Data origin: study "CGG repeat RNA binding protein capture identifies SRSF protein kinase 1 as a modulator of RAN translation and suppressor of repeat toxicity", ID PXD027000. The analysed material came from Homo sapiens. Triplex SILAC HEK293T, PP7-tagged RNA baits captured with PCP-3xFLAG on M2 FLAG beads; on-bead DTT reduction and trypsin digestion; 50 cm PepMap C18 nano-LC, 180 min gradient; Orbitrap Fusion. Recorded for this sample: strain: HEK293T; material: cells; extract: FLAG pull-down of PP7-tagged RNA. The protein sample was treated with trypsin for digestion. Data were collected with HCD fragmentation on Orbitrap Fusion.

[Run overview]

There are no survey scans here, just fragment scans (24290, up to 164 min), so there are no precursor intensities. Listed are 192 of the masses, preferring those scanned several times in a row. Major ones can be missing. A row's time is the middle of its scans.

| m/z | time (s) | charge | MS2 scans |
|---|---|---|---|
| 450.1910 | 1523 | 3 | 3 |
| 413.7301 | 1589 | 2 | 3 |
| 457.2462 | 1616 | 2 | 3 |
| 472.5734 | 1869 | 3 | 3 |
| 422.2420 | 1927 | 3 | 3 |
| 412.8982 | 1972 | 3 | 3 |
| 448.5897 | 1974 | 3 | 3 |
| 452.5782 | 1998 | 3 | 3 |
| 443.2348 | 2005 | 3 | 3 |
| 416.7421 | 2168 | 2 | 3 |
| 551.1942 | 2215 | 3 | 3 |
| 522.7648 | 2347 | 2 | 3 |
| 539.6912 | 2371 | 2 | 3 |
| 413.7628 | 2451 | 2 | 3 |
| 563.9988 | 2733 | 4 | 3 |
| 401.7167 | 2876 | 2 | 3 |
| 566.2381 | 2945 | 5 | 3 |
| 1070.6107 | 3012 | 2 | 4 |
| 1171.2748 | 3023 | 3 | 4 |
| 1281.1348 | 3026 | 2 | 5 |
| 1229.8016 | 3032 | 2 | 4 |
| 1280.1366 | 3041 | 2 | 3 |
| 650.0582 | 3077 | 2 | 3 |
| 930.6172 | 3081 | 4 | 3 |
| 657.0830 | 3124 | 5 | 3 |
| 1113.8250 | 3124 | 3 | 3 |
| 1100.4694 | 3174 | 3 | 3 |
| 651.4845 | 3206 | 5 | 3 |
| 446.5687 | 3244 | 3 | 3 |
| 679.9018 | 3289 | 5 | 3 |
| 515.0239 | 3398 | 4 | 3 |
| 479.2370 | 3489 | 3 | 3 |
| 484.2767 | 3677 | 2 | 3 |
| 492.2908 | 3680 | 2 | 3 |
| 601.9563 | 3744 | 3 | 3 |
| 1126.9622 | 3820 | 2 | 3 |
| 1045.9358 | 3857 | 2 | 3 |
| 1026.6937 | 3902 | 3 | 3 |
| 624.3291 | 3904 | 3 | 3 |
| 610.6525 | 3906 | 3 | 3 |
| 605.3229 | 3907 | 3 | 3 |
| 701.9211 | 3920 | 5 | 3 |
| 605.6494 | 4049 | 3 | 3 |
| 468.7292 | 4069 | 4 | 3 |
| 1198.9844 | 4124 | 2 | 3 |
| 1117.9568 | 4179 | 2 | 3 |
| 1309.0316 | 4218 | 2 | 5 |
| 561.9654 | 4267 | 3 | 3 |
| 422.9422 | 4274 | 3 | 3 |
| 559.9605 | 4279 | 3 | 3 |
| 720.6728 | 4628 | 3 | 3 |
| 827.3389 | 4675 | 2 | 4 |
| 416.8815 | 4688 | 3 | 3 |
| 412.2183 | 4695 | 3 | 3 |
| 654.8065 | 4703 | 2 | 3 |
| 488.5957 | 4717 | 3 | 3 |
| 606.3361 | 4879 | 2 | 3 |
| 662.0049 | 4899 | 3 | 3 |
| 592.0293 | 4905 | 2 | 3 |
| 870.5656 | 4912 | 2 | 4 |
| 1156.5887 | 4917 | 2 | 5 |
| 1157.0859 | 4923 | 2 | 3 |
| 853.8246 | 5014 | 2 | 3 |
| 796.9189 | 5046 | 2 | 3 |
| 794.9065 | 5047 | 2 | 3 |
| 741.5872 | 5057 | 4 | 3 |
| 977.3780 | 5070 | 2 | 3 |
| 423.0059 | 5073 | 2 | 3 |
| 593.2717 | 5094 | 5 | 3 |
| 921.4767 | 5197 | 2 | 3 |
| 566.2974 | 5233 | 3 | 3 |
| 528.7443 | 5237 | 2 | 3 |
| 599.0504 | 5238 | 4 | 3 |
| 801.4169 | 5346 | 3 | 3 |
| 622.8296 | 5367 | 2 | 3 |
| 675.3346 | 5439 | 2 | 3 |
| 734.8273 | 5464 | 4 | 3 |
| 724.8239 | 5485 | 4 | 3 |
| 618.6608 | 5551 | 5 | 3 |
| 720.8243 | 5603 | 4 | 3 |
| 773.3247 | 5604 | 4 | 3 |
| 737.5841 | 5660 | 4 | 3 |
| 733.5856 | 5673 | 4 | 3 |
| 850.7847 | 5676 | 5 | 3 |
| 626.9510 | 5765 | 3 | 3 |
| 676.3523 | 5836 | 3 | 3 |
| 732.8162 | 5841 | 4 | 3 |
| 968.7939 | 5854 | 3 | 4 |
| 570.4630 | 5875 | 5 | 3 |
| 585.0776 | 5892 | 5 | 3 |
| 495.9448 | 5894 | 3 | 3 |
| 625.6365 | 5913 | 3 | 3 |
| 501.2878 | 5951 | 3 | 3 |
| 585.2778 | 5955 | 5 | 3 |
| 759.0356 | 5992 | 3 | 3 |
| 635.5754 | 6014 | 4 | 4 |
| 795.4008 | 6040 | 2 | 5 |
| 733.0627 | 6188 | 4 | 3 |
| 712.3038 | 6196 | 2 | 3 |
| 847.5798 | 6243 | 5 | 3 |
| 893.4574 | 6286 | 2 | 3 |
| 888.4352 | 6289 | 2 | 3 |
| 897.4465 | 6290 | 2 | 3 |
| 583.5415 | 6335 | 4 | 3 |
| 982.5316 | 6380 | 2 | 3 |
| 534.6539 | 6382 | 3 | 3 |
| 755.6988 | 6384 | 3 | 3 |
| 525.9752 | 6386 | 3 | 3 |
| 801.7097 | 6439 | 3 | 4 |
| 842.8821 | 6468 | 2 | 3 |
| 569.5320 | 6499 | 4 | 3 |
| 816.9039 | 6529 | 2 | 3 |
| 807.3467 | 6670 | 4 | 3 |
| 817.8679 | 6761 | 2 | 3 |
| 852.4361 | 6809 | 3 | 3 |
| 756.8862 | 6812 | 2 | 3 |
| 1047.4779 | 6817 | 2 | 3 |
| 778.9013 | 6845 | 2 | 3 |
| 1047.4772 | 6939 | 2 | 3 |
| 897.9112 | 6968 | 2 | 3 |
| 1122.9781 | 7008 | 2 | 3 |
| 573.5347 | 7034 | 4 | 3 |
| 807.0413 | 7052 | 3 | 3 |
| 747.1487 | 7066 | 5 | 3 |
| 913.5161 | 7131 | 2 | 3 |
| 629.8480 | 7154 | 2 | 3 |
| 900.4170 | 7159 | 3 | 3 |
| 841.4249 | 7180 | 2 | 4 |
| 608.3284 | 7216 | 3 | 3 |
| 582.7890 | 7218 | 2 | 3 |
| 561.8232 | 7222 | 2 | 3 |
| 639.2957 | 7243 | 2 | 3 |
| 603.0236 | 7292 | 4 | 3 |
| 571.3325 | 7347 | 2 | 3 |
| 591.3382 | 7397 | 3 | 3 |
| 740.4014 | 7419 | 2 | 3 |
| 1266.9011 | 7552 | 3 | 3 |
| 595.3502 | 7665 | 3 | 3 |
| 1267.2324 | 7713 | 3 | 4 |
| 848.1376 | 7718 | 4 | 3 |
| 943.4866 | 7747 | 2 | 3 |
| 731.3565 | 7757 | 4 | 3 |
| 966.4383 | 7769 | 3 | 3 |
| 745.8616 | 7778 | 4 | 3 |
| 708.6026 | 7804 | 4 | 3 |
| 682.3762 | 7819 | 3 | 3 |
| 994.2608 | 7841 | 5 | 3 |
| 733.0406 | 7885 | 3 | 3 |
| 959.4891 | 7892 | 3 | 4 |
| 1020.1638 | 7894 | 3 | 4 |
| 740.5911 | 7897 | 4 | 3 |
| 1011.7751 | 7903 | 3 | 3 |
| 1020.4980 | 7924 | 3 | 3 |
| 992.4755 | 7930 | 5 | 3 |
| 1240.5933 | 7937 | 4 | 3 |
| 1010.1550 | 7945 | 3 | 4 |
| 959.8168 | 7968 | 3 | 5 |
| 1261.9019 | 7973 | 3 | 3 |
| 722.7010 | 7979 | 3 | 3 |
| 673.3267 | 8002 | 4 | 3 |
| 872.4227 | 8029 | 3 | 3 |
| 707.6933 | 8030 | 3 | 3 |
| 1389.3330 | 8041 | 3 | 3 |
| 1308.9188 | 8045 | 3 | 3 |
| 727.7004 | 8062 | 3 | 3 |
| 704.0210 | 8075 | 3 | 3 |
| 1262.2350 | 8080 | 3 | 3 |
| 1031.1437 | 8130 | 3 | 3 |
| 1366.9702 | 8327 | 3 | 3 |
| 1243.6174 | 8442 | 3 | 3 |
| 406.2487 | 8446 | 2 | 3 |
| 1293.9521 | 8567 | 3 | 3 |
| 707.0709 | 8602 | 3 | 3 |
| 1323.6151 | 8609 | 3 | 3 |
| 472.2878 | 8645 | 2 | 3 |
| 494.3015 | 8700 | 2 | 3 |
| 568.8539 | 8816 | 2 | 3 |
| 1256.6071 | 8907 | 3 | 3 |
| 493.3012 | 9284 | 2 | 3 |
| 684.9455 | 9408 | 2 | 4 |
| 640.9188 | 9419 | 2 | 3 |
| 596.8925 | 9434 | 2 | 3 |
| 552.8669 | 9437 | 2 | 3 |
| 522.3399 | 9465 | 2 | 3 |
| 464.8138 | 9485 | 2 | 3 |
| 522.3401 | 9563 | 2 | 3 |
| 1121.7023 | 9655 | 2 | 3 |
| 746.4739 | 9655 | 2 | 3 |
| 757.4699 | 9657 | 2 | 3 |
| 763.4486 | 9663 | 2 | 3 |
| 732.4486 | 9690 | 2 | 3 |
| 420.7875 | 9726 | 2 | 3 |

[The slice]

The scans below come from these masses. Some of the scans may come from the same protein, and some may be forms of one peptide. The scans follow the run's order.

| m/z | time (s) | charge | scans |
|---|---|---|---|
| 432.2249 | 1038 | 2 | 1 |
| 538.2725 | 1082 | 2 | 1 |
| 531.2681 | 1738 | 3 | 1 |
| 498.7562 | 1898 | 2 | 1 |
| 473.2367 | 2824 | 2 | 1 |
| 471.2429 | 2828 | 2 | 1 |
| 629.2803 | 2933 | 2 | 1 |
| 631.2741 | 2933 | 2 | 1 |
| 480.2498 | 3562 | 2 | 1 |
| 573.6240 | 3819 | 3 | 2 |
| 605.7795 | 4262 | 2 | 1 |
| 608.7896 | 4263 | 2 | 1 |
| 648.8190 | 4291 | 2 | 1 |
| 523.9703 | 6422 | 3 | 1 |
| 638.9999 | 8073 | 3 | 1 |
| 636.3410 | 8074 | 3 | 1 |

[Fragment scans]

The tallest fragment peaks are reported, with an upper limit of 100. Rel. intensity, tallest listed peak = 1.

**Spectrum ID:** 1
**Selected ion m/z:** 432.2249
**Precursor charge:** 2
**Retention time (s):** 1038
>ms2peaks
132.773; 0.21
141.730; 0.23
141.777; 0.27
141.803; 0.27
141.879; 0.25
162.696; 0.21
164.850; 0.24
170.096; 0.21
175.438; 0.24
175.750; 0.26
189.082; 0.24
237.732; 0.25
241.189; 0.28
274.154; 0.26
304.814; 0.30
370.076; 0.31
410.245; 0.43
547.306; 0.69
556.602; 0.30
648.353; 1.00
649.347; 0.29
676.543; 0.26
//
Plausible peptides:
#1 SQTHTQR[Label:13C(6)] (prob. 95%)
Fragment ions:
y5	648.35
y4	547.31
y3	410.25
y4^2	274.15

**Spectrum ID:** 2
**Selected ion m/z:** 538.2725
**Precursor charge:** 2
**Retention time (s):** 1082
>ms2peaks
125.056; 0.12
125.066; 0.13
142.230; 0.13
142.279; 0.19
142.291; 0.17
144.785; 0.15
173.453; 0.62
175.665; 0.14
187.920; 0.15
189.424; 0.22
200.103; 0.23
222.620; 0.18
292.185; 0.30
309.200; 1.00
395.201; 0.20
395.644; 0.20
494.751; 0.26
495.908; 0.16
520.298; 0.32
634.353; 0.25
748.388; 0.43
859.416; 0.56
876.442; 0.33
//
Plausible peptides:
#1 AQQNNVEHK[Label:13C(6)15N(2)] (prob. 99%)
Fragment ions:
y7-NH3	859.42
y6	748.39
y7	876.44
y4	520.30
y2	292.19
b2	200.10

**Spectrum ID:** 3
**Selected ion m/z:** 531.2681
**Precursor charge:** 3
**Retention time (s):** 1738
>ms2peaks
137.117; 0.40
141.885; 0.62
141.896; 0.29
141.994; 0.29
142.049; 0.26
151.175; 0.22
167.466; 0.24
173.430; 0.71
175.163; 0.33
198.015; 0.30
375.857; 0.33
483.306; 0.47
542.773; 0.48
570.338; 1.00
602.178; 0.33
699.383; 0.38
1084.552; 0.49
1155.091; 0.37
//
Plausible peptides:
#1 NQEK[Label:13C(6)15N(2)]PSNSESSLGAK[Label:13C(6)15N(2)] (prob. 90%)
Fragment ions:
y6	570.34
y11	1084.55
y11^2	542.77
y5	483.31
y1-H2O	137.12
y7	699.38

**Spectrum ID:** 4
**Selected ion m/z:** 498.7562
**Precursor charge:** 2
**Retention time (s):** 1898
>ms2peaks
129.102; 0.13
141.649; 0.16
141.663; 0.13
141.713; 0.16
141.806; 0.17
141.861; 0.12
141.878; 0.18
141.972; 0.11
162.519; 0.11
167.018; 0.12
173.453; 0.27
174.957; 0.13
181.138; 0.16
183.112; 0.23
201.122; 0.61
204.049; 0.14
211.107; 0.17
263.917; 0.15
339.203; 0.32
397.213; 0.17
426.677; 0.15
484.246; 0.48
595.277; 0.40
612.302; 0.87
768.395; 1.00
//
Plausible peptides:
#1 EVGVQSSER[Label:13C(6)] (prob. 99%)
Fragment ions:
y7	768.40
y5	612.30
a2	201.12
y4	484.25
y5-NH3	595.28
b2-H2O	211.11
y3	397.21
y1	181.14

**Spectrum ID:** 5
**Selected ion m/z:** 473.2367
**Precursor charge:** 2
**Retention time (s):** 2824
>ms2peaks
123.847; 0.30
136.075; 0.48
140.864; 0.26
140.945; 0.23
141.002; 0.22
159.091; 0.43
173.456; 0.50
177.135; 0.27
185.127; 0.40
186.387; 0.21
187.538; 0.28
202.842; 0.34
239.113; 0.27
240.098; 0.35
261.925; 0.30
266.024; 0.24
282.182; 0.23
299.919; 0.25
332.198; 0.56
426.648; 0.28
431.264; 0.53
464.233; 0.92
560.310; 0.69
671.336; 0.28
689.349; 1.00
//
Plausible peptides:
#1 QQEEVFR[Label:13C(6)15N(4)] (prob. 99%)
Fragment ions:
y5	689.35
prec-H2O^2	464.23
y4	560.31
y2	332.20
y3	431.26
y1	185.13
b2-NH3	240.10
y5-H2O	671.34
b2-H2O	239.11

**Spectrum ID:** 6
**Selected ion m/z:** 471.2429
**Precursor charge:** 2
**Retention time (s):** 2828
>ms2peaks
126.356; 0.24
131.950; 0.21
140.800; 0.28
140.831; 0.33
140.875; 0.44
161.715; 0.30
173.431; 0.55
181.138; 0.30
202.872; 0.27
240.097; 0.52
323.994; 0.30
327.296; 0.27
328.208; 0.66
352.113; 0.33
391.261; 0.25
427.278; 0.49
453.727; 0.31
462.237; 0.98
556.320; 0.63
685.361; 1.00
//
Relative to scan 5, the neutral mass is about 3.99 Da lighter. Shifted by that mass: that scan's y1 to 181.14, y2 to 328.21, y3 to 427.28, y4 to 556.32, y5 to 685.36.
Plausible peptides:
#1 QQEEVFR[Label:13C(6)] (prob. 99%)
Fragment ions:
y5	685.36
prec-H2O^2	462.24
y2	328.21
y4	556.32
b2-NH3	240.10
y3	427.28
y1	181.14

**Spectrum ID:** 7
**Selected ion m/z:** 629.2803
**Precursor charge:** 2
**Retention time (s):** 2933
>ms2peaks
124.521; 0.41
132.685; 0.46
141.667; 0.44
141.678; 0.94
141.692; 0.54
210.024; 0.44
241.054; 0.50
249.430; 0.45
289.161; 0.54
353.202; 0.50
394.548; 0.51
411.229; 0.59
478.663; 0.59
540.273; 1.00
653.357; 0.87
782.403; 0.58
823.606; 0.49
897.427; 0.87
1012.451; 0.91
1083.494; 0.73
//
Plausible peptides:
#1 SSADDEIEETR[Label:13C(6)] (prob. 99%)
Fragment ions:
y4	540.27
y8	1012.45
y7	897.43
y5	653.36
y9	1083.49
y3	411.23
y6	782.40

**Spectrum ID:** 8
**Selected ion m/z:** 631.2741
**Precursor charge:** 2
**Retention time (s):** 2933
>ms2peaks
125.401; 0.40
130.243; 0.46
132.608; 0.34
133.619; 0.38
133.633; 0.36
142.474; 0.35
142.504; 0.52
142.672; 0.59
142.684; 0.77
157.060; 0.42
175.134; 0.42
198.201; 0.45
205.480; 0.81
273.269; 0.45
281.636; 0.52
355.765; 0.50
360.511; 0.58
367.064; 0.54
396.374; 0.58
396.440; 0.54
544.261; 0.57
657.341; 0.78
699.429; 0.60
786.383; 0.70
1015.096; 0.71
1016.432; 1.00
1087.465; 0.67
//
Relative to scan 7, the neutral mass is about 3.99 Da heavier. Shifted by that mass: scan 7's y4 to 544.26, y5 to 657.34, y6 to 786.38, y8 to 1016.43, y9 to 1087.47.
Plausible peptides:
#1 SSADDEIEETR[Label:13C(6)15N(4)] (prob. 99%)
Fragment ions:
y8	1016.43
y5	657.34
y6	786.38
y9	1087.47
y4	544.26
b2-H2O	157.06

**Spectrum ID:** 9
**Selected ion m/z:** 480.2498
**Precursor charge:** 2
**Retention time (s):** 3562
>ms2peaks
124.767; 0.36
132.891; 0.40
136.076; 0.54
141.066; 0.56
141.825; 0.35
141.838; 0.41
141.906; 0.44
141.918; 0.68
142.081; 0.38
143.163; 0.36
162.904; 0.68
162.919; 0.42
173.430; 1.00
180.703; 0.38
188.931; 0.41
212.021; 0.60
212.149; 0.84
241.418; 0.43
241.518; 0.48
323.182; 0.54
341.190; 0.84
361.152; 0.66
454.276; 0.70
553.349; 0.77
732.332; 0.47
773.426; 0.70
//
Plausible peptides:
#1 ADGYVLEGK[Label:13C(6)15N(2)] (prob. 99%)
Fragment ions:
y2	212.15
y3	341.19
y5	553.35
y7	773.43
y4	454.28
y3-H2O	323.18
imm Y	136.08

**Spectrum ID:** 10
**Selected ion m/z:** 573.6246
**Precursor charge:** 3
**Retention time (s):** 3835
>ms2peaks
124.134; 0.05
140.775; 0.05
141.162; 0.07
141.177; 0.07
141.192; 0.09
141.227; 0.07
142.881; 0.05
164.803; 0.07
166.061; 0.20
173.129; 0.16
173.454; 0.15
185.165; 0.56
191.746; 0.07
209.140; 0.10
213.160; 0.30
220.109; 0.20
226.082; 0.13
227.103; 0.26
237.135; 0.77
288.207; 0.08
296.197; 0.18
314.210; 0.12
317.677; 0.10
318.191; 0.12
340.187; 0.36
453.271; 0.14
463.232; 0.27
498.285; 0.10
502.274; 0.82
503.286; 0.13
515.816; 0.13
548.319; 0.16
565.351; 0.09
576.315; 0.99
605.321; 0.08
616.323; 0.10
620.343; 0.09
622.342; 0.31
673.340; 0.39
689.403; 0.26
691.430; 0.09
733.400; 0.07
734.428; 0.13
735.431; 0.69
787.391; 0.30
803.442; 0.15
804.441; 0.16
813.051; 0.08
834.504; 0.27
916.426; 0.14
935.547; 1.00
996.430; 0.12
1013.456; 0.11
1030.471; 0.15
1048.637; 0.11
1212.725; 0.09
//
Plausible peptides:
#1 VHPEIINENGNPSYK[Label:13C(6)15N(2)] (prob. 99%)
Fragment ions:
b5	576.32
y4	502.27
b2	237.14
y6	673.34
internal PEI	340.19
y7	787.39
b4	463.23
b6	689.40
b7 M+1	804.44
a5	548.32
b7	803.44
y9	1030.47
y8	916.43
internal PEII	453.27
y2	318.19
a2	209.14
y5	616.32

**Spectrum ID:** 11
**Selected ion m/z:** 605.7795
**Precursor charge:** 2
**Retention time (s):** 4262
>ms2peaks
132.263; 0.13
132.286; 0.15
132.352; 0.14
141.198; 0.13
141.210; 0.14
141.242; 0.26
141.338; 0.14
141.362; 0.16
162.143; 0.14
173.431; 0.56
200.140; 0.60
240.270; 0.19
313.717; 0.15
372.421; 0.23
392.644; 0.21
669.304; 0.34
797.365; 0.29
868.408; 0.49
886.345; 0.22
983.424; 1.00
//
Plausible peptides:
#1 NLDAQYEMAR (prob. 90%)
Fragment ions:
y8	983.42
a2	200.14
y7	868.41
y5	669.30
y6	797.37

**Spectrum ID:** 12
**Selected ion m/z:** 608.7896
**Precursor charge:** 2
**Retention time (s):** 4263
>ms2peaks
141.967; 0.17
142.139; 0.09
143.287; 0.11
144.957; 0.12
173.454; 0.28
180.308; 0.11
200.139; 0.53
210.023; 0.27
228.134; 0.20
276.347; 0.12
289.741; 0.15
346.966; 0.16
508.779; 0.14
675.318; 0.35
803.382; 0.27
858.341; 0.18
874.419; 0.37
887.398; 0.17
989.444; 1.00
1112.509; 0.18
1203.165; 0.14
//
Compared with scan 11, this peptide measures about 6.02 Da heavier. Shifted by that mass: scan 11's y5 to 675.32, y6 to 803.38, y7 to 874.42, y8 to 989.44.
Plausible peptides:
#1 NLDAQYEMAR[Label:13C(6)] (prob. 90%)
Fragment ions:
y8	989.44
a2	200.14
y7	874.42
y5	675.32
y6	803.38
b2	228.13

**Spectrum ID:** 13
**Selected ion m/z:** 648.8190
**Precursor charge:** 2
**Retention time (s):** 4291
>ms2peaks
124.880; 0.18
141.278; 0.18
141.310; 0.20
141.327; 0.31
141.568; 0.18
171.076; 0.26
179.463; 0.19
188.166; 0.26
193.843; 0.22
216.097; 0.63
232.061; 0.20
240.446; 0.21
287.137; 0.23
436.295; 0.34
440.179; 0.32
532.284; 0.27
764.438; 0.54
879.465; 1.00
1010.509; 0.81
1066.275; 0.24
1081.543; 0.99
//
Plausible peptides:
#1 NTAMDAQEALAR[Label:13C(6)] (prob. 90%)
Fragment ions:
y8	879.47
y10	1081.54
y9	1010.51
b2	216.10
y7	764.44
y4	436.30
b3	287.14

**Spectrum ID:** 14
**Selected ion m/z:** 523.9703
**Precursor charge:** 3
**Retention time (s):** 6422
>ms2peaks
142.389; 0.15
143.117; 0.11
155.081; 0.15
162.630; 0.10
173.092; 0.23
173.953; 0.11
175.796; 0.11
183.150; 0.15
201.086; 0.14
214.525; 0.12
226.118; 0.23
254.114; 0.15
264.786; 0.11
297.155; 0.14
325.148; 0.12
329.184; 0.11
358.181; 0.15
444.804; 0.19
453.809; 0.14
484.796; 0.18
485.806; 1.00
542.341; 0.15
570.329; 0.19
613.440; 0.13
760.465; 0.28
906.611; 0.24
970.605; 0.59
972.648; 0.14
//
Plausible peptides:
#1 EAAASGLPLM[Oxidation]VIIHK[Label:2H(4)] (prob. 85%)
#2 something else (prob. 15%)
Fragment ions:
y8^2	485.81
y8	970.61
y6	760.47
y8-CH4SO	906.61
a2	173.09
internal PLM[Oxidation]VI	570.33
y9^2	542.34
internal PLM[Oxidation]	358.18
b3-H2O	254.11
y8-CH4SO^2	453.81
b2	201.09
y5	613.44
b4-H2O	325.15

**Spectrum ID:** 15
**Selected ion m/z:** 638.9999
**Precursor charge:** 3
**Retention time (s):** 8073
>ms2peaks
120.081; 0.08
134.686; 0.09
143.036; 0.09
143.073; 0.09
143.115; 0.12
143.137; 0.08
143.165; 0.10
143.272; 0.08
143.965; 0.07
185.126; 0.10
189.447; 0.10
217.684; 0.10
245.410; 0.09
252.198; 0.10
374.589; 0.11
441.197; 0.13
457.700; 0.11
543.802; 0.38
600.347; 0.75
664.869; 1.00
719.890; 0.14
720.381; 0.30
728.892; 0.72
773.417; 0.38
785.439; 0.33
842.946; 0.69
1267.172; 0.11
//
Plausible peptides:
#1 ETDLQELFR[Label:13C(6)15N(4)]PFGSISR[Label:13C(6)15N(4)] (prob. 99%)
Fragment ions:
y11^2	664.87
y10^2	600.35
y12^2	728.89
y14^2	842.95
y9^2	543.80
y7	773.42
y13^2	785.44
y12-NH3^2	720.38
y12-H2O^2	719.89
b4-H2O	441.20
y1	185.13
imm F	120.08

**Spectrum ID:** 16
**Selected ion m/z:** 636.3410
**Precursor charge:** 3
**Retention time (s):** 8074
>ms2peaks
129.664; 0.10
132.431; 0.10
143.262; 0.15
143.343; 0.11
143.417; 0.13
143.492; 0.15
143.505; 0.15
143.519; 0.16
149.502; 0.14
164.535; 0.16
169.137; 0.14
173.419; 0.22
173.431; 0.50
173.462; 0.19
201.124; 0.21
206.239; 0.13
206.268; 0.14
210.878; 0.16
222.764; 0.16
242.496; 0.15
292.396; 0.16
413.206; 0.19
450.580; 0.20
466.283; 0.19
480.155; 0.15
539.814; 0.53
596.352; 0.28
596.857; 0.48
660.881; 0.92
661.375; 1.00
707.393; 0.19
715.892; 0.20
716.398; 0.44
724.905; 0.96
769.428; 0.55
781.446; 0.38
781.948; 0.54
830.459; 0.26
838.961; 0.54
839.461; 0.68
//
Relative to scan 15, the neutral mass is about 7.98 Da lighter. Shifted by that mass, divided by the ion's charge: that scan's y9^2 to 539.81, y10^2 to 596.35, y11^2 to 660.88, y12^2 to 724.91, y13^2 to 781.45.
Plausible peptides:
#1 ETDLQELFR[Label:13C(6)]PFGSISR[Label:13C(6)] (prob. 99%)
Fragment ions:
y12^2	724.91
y11^2	660.88
y14^2 M+1	839.46
y7	769.43
y13^2 M+1	781.95
y14^2	838.96
y9^2	539.81
y12-NH3^2	716.40
y13^2	781.45
y10^2	596.35
y14-NH3^2	830.46
internal SI	201.12
y12-H2O^2	715.89
y8^2	466.28

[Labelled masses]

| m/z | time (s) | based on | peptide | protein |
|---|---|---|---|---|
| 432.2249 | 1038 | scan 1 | SQTHTQR[Label:13C(6)] | RSRC2 |
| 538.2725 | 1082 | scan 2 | AQQNNVEHK[Label:13C(6)15N(2)] | RPS7 |
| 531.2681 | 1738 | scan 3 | NQEK[Label:13C(6)15N(2)]PSNSESSLGAK[Label:13C(6)15N(2)] | NSRP1 |
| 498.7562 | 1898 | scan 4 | EVGVQSSER[Label:13C(6)] | NSRP1 |
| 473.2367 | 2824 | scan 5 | QQEEVFR[Label:13C(6)15N(4)] | RSRC2 |
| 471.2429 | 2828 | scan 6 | QQEEVFR[Label:13C(6)] | RSRC2 |
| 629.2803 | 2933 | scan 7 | SSADDEIEETR[Label:13C(6)] | NSRP1 |
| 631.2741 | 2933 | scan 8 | SSADDEIEETR[Label:13C(6)15N(4)] | NSRP1 |
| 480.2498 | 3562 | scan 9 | ADGYVLEGK[Label:13C(6)15N(2)] | RPS8 |
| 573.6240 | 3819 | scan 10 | VHPEIINENGNPSYK[Label:13C(6)15N(2)] | TXNDC12 |
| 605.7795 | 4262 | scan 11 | NLDAQYEMAR | RSRC2 |
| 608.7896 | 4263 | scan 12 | NLDAQYEMAR[Label:13C(6)] | RSRC2 |
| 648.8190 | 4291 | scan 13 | NTAMDAQEALAR[Label:13C(6)] | RSRC2 |
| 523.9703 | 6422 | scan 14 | EAAASGLPLM[Oxidation]VIIHK[Label:2H(4)] | TXNDC12 |
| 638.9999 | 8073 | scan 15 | ETDLQELFR[Label:13C(6)15N(4)]PFGSISR[Label:13C(6)15N(4)] | EIF3G |
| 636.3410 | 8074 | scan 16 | ETDLQELFR[Label:13C(6)]PFGSISR[Label:13C(6)] | EIF3G |

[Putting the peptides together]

- Scans 1, 5, 6, 11, 12 and 13: 4 peptides of Arginine/serine-rich coiled-coil protein 2 (RSRC2, Q7L4I2). These scans cover residues 230-241 and 395-418 of its 434 residues.
- Scans 3, 4, 7 and 8: 3 peptides of Nuclear speckle splicing regulatory protein 1 (NSRP1, Q9H0G5). These scans cover residues 254-264, 441-449 and 485-499 of its 558 residues.
- Scans 10 and 14: 2 peptides of Thioredoxin domain-containing protein 12 (TXNDC12, O95881). These scans cover residues 49-63 and 124-138 of its 172 residues.